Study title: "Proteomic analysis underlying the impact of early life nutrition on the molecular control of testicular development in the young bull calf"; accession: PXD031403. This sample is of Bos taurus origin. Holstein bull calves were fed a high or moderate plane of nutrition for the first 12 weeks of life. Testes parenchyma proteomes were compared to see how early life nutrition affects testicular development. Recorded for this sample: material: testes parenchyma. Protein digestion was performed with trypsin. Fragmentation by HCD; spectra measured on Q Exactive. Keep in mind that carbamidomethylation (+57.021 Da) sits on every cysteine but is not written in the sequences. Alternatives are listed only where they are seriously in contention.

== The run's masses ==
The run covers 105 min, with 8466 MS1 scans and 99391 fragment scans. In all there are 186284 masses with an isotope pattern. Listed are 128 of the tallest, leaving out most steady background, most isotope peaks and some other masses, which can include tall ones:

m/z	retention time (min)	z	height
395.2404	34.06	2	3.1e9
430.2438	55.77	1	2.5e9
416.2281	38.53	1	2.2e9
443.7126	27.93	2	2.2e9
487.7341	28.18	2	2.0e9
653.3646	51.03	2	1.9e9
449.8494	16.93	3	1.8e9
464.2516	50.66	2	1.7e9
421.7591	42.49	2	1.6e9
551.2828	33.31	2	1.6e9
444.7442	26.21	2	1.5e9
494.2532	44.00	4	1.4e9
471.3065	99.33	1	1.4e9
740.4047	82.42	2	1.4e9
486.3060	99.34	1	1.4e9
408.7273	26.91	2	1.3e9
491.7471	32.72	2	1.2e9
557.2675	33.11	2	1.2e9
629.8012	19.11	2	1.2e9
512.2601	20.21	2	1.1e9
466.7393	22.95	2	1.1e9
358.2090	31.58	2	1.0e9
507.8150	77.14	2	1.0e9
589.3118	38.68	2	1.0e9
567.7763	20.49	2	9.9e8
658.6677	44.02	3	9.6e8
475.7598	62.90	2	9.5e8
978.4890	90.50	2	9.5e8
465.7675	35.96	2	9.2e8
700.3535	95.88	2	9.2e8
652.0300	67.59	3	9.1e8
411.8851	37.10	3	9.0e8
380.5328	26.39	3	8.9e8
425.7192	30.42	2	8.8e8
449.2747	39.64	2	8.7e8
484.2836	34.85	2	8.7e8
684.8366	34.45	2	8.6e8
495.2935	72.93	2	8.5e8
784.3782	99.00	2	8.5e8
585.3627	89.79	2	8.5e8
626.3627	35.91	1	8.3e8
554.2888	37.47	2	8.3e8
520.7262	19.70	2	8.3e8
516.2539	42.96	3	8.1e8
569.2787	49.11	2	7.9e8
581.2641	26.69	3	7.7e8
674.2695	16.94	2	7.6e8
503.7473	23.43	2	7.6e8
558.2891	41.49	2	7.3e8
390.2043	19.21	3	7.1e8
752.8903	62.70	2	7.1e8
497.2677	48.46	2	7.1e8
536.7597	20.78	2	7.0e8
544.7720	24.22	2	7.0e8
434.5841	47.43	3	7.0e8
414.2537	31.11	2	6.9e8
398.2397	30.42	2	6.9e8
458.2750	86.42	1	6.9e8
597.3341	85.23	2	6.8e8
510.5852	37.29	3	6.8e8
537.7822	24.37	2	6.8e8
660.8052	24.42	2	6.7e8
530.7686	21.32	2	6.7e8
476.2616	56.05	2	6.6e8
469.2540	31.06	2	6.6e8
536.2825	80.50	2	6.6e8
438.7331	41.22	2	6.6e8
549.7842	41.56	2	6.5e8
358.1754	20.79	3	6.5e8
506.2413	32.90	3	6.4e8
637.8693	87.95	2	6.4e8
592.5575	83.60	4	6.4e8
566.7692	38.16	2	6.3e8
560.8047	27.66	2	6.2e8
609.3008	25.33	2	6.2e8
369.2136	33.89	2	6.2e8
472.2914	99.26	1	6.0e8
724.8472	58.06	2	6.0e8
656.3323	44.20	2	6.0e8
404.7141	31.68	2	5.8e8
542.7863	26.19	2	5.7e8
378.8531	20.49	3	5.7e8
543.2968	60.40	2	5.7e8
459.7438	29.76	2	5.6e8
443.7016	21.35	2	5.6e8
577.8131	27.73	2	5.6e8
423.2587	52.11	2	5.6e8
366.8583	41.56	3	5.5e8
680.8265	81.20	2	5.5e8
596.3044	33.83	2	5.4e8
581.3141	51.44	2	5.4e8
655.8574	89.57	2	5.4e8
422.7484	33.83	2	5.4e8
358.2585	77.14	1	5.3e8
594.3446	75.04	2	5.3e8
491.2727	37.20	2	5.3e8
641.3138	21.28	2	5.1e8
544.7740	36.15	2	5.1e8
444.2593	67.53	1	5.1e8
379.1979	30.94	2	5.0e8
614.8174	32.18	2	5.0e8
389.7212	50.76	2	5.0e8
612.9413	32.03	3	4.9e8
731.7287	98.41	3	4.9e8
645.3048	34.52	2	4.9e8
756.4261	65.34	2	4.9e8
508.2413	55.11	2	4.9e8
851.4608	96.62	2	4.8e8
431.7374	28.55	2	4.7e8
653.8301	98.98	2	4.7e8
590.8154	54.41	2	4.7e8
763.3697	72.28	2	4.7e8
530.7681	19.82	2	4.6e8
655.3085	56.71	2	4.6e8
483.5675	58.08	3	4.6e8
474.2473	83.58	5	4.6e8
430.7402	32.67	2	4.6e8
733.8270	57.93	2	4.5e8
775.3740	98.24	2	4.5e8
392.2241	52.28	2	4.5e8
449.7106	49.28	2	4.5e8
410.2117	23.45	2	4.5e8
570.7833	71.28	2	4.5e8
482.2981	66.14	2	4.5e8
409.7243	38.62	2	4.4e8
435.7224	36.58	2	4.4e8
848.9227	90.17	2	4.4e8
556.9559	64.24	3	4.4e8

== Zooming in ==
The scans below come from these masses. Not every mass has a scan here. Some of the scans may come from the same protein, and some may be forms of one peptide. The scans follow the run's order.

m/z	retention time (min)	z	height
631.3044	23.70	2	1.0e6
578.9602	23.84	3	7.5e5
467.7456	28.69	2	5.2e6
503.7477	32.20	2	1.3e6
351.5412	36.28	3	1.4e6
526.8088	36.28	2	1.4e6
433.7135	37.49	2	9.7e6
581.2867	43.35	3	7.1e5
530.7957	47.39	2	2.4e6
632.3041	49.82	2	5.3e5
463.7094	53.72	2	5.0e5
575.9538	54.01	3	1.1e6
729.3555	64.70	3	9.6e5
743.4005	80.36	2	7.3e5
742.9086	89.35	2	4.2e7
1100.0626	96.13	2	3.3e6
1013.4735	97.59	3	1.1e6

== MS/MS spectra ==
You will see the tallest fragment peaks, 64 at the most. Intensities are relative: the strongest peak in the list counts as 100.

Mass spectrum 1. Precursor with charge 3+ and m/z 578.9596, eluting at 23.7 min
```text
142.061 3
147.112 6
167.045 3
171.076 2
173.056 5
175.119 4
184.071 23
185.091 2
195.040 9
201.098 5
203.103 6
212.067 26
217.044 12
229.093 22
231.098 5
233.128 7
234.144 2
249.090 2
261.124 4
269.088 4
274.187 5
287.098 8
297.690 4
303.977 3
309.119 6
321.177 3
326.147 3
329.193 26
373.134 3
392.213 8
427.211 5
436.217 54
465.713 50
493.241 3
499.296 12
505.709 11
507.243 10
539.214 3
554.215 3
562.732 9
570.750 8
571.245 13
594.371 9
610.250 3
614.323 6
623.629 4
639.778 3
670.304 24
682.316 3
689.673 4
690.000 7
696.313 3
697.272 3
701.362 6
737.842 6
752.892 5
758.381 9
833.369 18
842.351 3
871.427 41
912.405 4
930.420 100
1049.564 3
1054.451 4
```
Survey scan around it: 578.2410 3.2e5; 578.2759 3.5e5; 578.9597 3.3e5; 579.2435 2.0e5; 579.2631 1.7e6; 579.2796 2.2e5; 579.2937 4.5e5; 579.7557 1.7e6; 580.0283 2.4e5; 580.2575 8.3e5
Fragment assignments: none
Assignment: no reliable match

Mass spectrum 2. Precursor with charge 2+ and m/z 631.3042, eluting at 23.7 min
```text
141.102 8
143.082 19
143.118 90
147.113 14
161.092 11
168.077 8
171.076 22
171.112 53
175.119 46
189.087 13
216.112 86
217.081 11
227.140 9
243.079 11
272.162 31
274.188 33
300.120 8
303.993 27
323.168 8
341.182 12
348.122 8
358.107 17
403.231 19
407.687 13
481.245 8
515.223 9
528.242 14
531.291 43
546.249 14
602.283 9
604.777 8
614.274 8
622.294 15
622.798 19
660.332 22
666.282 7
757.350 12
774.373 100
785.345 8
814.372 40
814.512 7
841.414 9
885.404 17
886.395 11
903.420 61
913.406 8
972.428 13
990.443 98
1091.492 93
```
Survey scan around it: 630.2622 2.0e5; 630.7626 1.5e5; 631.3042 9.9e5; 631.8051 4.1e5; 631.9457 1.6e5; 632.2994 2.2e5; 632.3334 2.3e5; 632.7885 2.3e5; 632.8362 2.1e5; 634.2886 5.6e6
Fragment assignments:
175.119 → y1
274.188 → y2
403.231 → y3
531.291 → y4
660.332 → y5
774.373 → y6
903.420 → y7
990.443 → y8
1091.492 → y9
546.249 → y9²⁺
171.112 → b2
272.162 → b3
602.283 → b6
757.350 → y6-NH3
885.404 → y7-H2O
886.395 → y7-NH3
972.428 → y8-H2O
341.182 → b4-H2O
143.118 → a2
622.294 → precursor-H2O²⁺
622.798 → precursor-NH3²⁺
161.092 → int. TS-CO
171.076 → int. TS-H2O
189.087 → int. TS
217.081 → int. SE
Assignment: GITSENEQEVR - confident, 99%
From: Wolframin (WFS1, G3N348)

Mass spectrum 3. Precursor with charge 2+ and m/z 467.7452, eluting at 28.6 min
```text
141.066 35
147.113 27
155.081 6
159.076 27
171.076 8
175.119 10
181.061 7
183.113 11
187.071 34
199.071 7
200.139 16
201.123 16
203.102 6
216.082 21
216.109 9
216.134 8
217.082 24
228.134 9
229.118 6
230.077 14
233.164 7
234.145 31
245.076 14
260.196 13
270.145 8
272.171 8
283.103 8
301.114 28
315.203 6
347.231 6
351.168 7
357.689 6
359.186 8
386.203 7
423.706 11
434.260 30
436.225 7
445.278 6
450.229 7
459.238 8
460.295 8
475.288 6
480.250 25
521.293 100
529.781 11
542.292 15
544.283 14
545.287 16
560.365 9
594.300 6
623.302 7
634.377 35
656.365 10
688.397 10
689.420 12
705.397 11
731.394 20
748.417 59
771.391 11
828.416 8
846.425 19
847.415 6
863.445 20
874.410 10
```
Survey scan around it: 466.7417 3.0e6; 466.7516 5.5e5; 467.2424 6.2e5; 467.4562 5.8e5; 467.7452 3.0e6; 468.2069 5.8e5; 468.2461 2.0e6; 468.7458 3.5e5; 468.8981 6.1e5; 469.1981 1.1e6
Fragment assignments:
147.113 → y1
234.145 → y2
347.231 → y3
434.260 → y4
521.293 → y5
634.377 → y6
748.417 → y7
863.445 → y8
187.071 → b2
301.114 → b3
216.134 → y2-H2O
731.394 → y7-NH3
846.425 → y8-NH3
283.103 → b3-H2O
159.076 → a2
183.113 → int. LS-H2O
200.139 → int. NL-CO
201.123 → int. LS
228.134 → int. NL
230.077 → int. N[Deamidated]N
Assignment: AN[Deamidated]NLSSLSK - confident, 99%
From: Vesicle-trafficking protein SEC22b (SEC22B, F1MLE8)

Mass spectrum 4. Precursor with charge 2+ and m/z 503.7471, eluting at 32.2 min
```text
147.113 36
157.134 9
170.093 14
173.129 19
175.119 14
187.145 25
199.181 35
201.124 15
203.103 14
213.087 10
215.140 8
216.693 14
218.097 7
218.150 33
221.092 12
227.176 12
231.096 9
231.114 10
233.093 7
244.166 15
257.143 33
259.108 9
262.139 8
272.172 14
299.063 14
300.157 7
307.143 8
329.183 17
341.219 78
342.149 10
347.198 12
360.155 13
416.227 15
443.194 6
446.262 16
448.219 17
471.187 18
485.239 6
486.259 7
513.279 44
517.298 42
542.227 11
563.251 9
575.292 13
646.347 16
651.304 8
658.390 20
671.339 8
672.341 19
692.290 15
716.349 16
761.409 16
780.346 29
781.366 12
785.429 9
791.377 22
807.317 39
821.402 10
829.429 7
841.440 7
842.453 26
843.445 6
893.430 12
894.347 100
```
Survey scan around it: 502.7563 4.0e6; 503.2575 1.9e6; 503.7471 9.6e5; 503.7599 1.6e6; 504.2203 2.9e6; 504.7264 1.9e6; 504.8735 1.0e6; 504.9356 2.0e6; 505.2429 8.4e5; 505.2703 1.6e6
Fragment assignments:
147.113 → y1
575.292 → y5
761.409 → y7
486.259 → y4-H2O
329.183 → y6-NH3²⁺
218.097 → a2
Assignment: NMSVAEVEK - likely, 65%; alternatively TVCERWR - unlikely, 5%; alternatively other - unlikely, 30%
More than one peptide fits the precursor and some of the fragments.
From: Methionine synthase (MTR, Q4JIJ3), if the peptide is right
Likely co-fragmented peptide: YGINTDPPK/2 at m/z 502.76, with b2 221.092, y2 244.166, y3 341.219, b4 448.219, y6 671.339, y8 841.440

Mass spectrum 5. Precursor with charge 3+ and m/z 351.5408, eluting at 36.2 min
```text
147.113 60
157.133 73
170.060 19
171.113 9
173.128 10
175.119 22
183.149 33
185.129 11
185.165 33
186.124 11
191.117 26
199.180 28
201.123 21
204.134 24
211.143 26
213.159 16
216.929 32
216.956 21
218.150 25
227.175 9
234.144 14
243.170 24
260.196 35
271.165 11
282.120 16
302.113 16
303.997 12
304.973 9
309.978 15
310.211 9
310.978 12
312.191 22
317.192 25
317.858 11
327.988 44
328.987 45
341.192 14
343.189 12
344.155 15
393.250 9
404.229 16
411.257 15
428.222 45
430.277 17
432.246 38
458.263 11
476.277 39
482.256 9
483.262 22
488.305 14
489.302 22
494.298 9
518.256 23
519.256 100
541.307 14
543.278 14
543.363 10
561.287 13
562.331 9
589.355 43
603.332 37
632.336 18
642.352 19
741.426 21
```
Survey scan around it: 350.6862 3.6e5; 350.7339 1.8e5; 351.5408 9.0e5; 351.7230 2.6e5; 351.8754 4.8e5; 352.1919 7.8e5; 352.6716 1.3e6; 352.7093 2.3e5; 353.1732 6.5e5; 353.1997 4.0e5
Fragment assignments:
147.113 → y1
341.192 → y3
428.222 → y4
541.307 → y5
642.352 → y6
741.426 → y7
476.277 → y9²⁺
317.858 → y9³⁺
312.191 → b3
411.257 → b4
393.250 → b4-H2O
494.298 → b5-H2O
171.113 → a2
Assignment: TPIVTLSGHK - confident, 98%
From: Ribosome biogenesis protein WDR12 (WDR12, Q0VC24)

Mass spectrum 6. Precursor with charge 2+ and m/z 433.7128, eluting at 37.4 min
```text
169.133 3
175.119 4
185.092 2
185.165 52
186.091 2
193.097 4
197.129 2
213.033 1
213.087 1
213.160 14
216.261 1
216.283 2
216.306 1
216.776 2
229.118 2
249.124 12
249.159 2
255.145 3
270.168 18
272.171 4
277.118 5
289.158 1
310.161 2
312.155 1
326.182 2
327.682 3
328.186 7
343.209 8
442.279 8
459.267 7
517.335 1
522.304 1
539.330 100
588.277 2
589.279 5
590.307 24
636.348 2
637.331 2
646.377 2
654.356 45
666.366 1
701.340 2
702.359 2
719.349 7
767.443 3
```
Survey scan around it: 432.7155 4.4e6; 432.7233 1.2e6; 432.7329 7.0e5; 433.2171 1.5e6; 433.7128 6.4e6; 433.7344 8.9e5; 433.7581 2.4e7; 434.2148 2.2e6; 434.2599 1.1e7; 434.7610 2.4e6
Fragment assignments:
175.119 → y1
459.267 → y4
590.307 → y5
719.349 → y6
277.118 → b2
701.340 → y6-H2O
249.124 → a2
Assignment: FEMGQVR - confident, 99%
From: Procollagen-lysine,2-oxoglutarate 5-dioxygenase 1 (PLOD1, O77588)
Likely co-fragmented peptide: VIDPVAPR/2 at m/z 433.76, with b2 213.160, y2 272.171, b3 328.186, y3 343.209, y4 442.279, y5 539.330, y6 654.356, y7 767.443

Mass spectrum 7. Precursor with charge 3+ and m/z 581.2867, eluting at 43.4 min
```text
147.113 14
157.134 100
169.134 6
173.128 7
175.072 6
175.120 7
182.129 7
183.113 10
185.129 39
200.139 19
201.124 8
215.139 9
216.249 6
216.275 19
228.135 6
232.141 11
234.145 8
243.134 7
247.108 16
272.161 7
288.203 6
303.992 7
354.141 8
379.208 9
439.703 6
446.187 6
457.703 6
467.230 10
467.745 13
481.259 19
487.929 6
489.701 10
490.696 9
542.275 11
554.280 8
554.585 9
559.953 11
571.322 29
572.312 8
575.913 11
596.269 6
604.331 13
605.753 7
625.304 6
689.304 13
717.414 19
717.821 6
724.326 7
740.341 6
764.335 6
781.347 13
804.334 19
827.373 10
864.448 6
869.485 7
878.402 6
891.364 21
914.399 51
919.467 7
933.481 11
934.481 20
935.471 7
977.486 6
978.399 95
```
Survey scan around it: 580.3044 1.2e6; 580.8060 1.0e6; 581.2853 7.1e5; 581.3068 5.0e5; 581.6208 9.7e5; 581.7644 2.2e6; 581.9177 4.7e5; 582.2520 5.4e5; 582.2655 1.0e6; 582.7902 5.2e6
Fragment assignments:
147.113 → y1
234.145 → y2
604.331 → y5
717.414 → y6
864.448 → y7
481.259 → y8²⁺
354.141 → b3
467.230 → b4
596.269 → b5
724.326 → b6
781.347 → b7
878.402 → b8
439.703 → b8²⁺
689.304 → b12-H2O²⁺
559.953 → precursor-CH4SO³⁺
Assignment: SEHLEQGPM[Oxidation]IEQLSK - confident, 99%
From: Large ribosomal subunit protein mL42 (MRPL42, P82927)
Likely co-fragmented peptide: AISSDM[Oxidation]YFGR/2 at m/z 581.76, with y1 175.120, b2 185.129, y2 232.141, b3 272.161, y3 379.208, y4 542.275, y6 804.334, y7 891.364, y8 978.399

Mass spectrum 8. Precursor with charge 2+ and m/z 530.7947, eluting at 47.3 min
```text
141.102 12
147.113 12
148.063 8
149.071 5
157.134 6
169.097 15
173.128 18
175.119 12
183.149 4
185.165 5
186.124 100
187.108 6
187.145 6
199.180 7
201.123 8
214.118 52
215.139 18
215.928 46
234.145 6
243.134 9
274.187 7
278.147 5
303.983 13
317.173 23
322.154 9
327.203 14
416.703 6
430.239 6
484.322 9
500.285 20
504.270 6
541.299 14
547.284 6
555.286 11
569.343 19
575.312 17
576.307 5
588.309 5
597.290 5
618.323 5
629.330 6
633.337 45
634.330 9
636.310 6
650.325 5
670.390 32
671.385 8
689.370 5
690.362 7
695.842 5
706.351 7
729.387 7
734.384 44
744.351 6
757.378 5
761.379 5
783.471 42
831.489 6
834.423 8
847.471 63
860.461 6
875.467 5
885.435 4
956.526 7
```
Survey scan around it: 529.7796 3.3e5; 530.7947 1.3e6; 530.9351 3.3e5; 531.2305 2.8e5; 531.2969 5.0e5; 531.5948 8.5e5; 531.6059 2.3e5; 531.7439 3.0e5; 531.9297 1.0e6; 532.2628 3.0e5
Fragment assignments:
175.119 → y1
633.337 → y5
317.173 → y5²⁺
734.384 → y6
847.471 → y7
214.118 → b2
327.203 → b3
569.343 → y5-CH4SO
670.390 → y6-CH4SO
783.471 → y7-CH4SO
186.124 → a2
Assignment: NVITPLM[Oxidation]TR - probable, 95%
From: a variant or close relative of Procollagen-lysine,2-oxoglutarate 5-dioxygenase 1 (PLOD1, O77588)
Likely co-fragmented peptide: ERETLQQMAEVTR/3 at m/z 530.94, with y5 575.312, y6 706.351, b6 757.378, b7 885.435

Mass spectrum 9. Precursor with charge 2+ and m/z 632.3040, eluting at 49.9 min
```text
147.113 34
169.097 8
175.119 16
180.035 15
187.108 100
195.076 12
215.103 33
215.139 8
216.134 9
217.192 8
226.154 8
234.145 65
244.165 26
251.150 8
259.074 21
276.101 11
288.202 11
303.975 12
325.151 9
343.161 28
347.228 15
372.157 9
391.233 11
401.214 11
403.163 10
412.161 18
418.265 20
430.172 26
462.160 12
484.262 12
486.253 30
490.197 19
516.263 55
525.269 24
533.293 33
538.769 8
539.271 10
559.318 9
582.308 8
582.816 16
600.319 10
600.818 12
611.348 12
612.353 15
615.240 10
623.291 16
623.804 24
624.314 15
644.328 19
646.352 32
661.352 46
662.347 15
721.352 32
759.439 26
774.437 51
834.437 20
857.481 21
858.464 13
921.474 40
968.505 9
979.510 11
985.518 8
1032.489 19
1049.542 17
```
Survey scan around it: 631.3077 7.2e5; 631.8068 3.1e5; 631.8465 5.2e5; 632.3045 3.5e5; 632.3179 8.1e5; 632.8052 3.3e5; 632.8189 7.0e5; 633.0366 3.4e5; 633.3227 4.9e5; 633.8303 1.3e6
Fragment assignments:
147.113 → y1
244.165 → y2
391.233 → y3
721.352 → y7
834.437 → y8
486.253 → y9²⁺
430.172 → b3
226.154 → y2-H2O
412.161 → b3-H2O
Assignment: EYHISAGDFPK - confident, 99%
From: EH domain containing 4 (EHD4, E1BJV0)

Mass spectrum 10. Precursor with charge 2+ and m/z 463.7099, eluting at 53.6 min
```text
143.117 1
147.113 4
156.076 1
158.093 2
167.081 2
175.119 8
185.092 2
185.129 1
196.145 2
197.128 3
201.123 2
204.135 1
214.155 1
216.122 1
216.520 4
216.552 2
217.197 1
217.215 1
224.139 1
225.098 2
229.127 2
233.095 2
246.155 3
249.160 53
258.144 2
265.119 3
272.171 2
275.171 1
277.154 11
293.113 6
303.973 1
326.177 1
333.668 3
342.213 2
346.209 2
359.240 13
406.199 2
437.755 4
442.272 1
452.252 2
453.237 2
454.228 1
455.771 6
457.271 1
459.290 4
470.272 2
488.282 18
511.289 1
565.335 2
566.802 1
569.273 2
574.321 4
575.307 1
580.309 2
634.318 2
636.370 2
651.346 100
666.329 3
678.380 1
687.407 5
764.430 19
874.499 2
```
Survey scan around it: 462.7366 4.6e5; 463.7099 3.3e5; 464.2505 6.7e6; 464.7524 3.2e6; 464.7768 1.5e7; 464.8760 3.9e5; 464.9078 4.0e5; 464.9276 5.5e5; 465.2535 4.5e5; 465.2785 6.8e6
Fragment assignments:
147.113 → y1
204.135 → y2
569.273 → y5
666.329 → y6
333.668 → y6²⁺
233.095 → a2
Assignment: EMPSMFGK - probable, 90%
From: EH domain containing 4 (EHD4, E1BJV0)
Likely co-fragmented peptide: YLYEIAR/2 at m/z 464.25, with y1 175.119, y2 246.155, b2 277.154, y3 359.240, y4 488.282, y5 651.346, y6 764.430

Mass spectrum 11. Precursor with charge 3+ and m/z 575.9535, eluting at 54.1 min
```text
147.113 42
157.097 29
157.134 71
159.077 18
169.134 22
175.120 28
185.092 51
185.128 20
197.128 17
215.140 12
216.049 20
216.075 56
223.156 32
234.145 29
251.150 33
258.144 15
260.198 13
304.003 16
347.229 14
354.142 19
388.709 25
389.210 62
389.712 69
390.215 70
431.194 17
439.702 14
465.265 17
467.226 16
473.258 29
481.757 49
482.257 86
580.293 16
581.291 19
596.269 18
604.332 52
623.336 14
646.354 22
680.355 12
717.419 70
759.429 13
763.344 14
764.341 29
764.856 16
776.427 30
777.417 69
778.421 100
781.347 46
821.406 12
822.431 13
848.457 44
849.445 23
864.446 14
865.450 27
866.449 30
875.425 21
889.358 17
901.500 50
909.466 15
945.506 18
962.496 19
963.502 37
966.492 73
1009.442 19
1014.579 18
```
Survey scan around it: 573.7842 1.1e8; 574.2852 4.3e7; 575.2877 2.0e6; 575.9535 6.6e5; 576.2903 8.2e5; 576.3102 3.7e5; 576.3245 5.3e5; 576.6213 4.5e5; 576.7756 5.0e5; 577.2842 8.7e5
Relative to scan 7, this peptide measures about 16.00 Da lighter. Recurring here: scan 7's b4, b5, b7, b8²⁺, y1, y2, y5 and y6. Shifted by that mass, divided by the ion's charge: that scan's y7 to 848.457, y8²⁺ to 473.258.
Fragment assignments:
147.113 → y1
234.145 → y2
347.229 → y3
604.332 → y5
717.419 → y6
848.457 → y7
945.506 → y8
473.258 → y8²⁺
354.142 → b3
467.226 → b4
596.269 → b5
781.347 → b7
439.702 → b8²⁺
1009.442 → b9
763.344 → b7-H2O
431.194 → b8-NH3²⁺
Assignment: SEHLEQGPMIEQLSK - confident, 99%
From: Large ribosomal subunit protein mL42 (MRPL42, P82927)

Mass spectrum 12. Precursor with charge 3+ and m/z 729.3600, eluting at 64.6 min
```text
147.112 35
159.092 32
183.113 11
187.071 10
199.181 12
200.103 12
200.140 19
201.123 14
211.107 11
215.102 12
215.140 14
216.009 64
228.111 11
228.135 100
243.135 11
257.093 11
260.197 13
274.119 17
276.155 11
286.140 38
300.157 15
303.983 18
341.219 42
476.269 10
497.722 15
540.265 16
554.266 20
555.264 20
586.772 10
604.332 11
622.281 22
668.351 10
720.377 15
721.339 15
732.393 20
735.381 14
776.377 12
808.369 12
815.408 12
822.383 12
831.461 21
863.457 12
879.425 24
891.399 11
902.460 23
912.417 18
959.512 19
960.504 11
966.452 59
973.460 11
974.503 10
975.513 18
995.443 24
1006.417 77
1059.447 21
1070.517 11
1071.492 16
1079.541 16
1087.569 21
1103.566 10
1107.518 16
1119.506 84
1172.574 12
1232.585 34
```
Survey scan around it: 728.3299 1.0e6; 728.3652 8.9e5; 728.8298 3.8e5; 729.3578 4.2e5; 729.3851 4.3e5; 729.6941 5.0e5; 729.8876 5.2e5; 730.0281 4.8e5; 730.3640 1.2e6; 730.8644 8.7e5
Fragment assignments:
147.112 → y1
622.281 → y5
735.381 → y6
879.425 → y8
966.452 → y9
1079.541 → y10
540.265 → y10²⁺
274.119 → b2
497.722 → b8²⁺
1107.518 → b9
554.266 → b9²⁺
902.460 → y9-CH4SO
286.140 → int. SPT
159.092 → immonium W
Assignment: WSPTHEQQLISGSLDNM[Oxidation]VK - probable, 90%
From: Ribosome biogenesis protein WDR12 (WDR12, Q0VC24)
Likely co-fragmented peptide: EGLAQQVQQSLEK/2 at m/z 729.38, with b2 187.071, y2 276.155, b3 300.157, y4 476.269, y5 604.332, y6 732.393, y7 831.461, y8 959.512, y9 1087.569

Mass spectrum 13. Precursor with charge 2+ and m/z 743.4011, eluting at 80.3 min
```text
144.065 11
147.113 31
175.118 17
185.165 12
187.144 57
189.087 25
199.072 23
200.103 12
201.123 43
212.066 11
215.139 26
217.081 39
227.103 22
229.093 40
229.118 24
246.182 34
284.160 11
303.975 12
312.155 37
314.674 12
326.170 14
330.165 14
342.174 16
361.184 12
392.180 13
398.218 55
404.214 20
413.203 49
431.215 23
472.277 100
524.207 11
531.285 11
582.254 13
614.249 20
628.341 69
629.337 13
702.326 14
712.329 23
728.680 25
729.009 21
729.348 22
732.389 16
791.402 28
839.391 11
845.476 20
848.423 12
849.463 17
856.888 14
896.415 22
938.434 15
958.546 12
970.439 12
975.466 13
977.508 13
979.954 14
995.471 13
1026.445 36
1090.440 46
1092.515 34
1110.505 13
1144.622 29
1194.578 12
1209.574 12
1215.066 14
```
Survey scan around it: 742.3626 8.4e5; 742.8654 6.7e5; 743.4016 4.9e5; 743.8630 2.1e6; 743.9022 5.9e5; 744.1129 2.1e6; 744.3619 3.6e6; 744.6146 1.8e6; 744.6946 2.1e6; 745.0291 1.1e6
Fragment assignments:
147.113 → y1
404.214 → y4
732.389 → y7
845.476 → y8
1144.622 → y11
229.093 → b2
342.174 → b3
201.123 → y2-NH3
212.066 → b2-NH3
Assignment: NNLGELINTLN[Deamidated]AAK - probable, 85%; alternatively other - unlikely, 15%
From: Triosephosphate isomerase (TPI1, Q5E956)

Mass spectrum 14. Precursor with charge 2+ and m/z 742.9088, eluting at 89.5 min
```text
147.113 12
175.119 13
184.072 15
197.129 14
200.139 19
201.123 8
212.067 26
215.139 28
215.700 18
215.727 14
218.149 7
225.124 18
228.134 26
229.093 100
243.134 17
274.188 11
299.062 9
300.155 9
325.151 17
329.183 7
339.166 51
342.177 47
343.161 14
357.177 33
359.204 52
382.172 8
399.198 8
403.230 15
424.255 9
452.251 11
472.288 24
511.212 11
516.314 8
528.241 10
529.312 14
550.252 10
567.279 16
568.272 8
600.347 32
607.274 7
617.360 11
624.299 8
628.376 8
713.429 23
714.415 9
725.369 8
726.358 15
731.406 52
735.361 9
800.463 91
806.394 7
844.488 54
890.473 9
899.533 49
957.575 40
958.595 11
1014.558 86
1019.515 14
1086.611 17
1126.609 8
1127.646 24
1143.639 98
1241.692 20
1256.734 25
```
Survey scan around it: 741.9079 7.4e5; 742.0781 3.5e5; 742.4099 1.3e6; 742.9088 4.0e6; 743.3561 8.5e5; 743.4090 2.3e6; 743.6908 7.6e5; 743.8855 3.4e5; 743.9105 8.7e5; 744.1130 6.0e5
Relative to scan 13, this peptide measures about 0.98 Da lighter. Recurring here: scan 13's b2, b3 and y1. Moved by the same mass: scan 13's y4 to 403.230, y7 to 731.406, y8 to 844.488, y11 to 1143.639.
Fragment assignments:
147.113 → y1
218.149 → y2
403.230 → y4
516.314 → y5
617.360 → y6
731.406 → y7
844.488 → y8
957.575 → y9
1086.611 → y10
1143.639 → y11
229.093 → b2
342.177 → b3
399.198 → b4
528.241 → b5
200.139 → y2-H2O
201.123 → y2-NH3
1126.609 → y11-NH3
212.067 → b2-NH3
325.151 → b3-NH3
382.172 → b4-NH3
511.212 → b5-NH3
624.299 → b6-NH3
197.129 → int. TL-H2O
215.139 → int. TL
228.134 → int. NL
300.155 → int. LGE
329.183 → int. INT
Assignment: NNLGELINTLNAAK - confident, 99%
From: Triosephosphate isomerase (TPI1, Q5E956)
Likely co-fragmented peptide: ELNLDVSIQLPSR/2 at m/z 742.41, with y1 175.119, b2 243.134, b3 357.177, y3 359.204, y4 472.288, y5 600.347, y6 713.429, y7 800.463, y8 899.533, y9 1014.558, y10 1127.646, y11 1241.692

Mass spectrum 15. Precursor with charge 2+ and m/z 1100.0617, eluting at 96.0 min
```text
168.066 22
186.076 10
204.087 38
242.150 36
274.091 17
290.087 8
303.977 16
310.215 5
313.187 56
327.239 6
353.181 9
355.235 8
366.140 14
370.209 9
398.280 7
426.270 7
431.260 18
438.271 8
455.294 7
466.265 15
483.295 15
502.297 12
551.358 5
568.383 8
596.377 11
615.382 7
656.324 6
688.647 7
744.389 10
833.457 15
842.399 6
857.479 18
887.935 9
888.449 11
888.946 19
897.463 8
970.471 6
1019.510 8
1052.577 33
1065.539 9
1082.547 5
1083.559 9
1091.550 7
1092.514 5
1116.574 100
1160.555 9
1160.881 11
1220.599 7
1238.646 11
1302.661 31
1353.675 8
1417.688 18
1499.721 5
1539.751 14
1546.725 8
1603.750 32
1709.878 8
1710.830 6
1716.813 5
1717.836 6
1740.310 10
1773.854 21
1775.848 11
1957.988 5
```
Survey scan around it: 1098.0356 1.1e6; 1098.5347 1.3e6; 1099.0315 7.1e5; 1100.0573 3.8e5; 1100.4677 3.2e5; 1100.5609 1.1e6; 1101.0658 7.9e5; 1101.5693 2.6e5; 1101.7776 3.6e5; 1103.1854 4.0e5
Fragment assignments:
431.260 → y5
502.297 → y6
615.382 → y7
833.457 → y9
1019.510 → y11
1116.574 → y12
1302.661 → y13
1417.688 → y14
1546.725 → y15
1603.750 → y16
1716.813 → y17
1773.854 → y18
1957.988 → y20
242.150 → b2
313.187 → b3
426.270 → b4
483.295 → b5
596.377 → b6
897.463 → b9
1083.559 → b10
1052.577 → y12-CH4SO
1238.646 → y13-CH4SO
1353.675 → y14-CH4SO
1539.751 → y16-CH4SO
970.471 → y20-H2O²⁺
466.265 → b5-NH3
1065.539 → b10-H2O
1220.599 → b12-NH3
568.383 → a6
1091.550 → precursor-NH3²⁺
355.235 → int. ALGL
370.209 → int. QALG
Assignment: IQALGLGEDWPGEAM[Oxidation]LAGGGLK - confident, 99%
From: Procollagen-lysine,2-oxoglutarate 5-dioxygenase 1 (PLOD1, O77588)

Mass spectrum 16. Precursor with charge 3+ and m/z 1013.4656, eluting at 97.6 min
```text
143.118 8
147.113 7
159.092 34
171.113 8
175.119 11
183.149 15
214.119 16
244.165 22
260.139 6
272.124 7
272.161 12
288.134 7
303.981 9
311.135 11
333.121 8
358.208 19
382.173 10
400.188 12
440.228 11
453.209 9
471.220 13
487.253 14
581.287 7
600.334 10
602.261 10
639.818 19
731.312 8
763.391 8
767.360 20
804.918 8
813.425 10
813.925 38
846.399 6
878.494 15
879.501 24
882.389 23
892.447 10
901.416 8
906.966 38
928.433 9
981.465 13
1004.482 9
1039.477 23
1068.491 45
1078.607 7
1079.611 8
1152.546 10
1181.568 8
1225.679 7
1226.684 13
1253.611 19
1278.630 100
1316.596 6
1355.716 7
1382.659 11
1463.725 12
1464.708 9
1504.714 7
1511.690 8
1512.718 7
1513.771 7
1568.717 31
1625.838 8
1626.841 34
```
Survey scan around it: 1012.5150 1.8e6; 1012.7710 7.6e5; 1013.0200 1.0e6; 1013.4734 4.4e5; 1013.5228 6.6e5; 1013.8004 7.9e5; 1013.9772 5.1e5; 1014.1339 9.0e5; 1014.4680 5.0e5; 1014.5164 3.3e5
Fragment assignments:
175.119 → y1
581.287 → y4
767.360 → y5
882.389 → y6
981.465 → y7
1068.491 → y8
1181.568 → y9
1278.630 → y10
639.818 → y10²⁺
1463.725 → y12
400.188 → b4
471.220 → b5
602.261 → b6
731.312 → b7
901.416 → b9
311.135 → b3-H2O
382.173 → b4-H2O
453.209 → b5-H2O
333.121 → int. M[Oxidation]GQ
159.092 → immonium W
Assignment: EAQAAMEGLNGQDLM[Oxidation]GQPISVDWCFVR - confident, 98%
From: RNA-binding protein 8A (RBM8A, Q3ZCE8)
Likely co-fragmented peptide: GITWGEETLM[Oxidation]EYLENPK/2 at m/z 1013.48, with y1 147.113, b2 171.113, y2 244.165, b3 272.161, y3 358.208, y4 487.253, y5 600.334, y7 892.447, y8 1039.477, y10 1253.611, y11 1382.659, y12 1511.690, y13 1568.717

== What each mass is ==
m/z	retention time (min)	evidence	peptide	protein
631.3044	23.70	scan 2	GITSENEQEVR	WFS1
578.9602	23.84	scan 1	unassigned	-
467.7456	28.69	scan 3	AN[Deamidated]NLSSLSK	SEC22B
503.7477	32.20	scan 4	NMSVAEVEK (uncertain)	MTR, if the peptide is right
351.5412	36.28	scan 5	TPIVTLSGHK	WDR12
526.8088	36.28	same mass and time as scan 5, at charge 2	TPIVTLSGHK	WDR12
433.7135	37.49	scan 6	FEMGQVR	PLOD1
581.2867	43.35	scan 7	SEHLEQGPM[Oxidation]IEQLSK	MRPL42
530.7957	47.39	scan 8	NVITPLM[Oxidation]TR	a variant or close relative of PLOD1
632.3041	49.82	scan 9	EYHISAGDFPK	EHD4
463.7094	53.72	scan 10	EMPSMFGK	EHD4
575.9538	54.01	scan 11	SEHLEQGPMIEQLSK	MRPL42
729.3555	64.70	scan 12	WSPTHEQQLISGSLDNM[Oxidation]VK	WDR12
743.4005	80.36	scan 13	NNLGELINTLN[Deamidated]AAK	TPI1
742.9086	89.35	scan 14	NNLGELINTLNAAK	TPI1
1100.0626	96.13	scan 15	IQALGLGEDWPGEAM[Oxidation]LAGGGLK	PLOD1
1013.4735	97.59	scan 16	EAQAAMEGLNGQDLM[Oxidation]GQPISVDWCFVR	RBM8A

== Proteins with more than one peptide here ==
- Scans 5 and 12: 2 peptides of Ribosome biogenesis protein WDR12 (WDR12, Q0VC24). These scans cover residues 248-257 and 350-368 of its 423 residues.
- Scans 6, 8 and 15: 3 peptides of Procollagen-lysine,2-oxoglutarate 5-dioxygenase 1 (PLOD1, O77588) or of its close relatives.
- Scans 9 and 10: 2 peptides of EH domain containing 4 (EHD4, E1BJV0). These scans cover residues 319-326 and 347-357 of its 540 residues.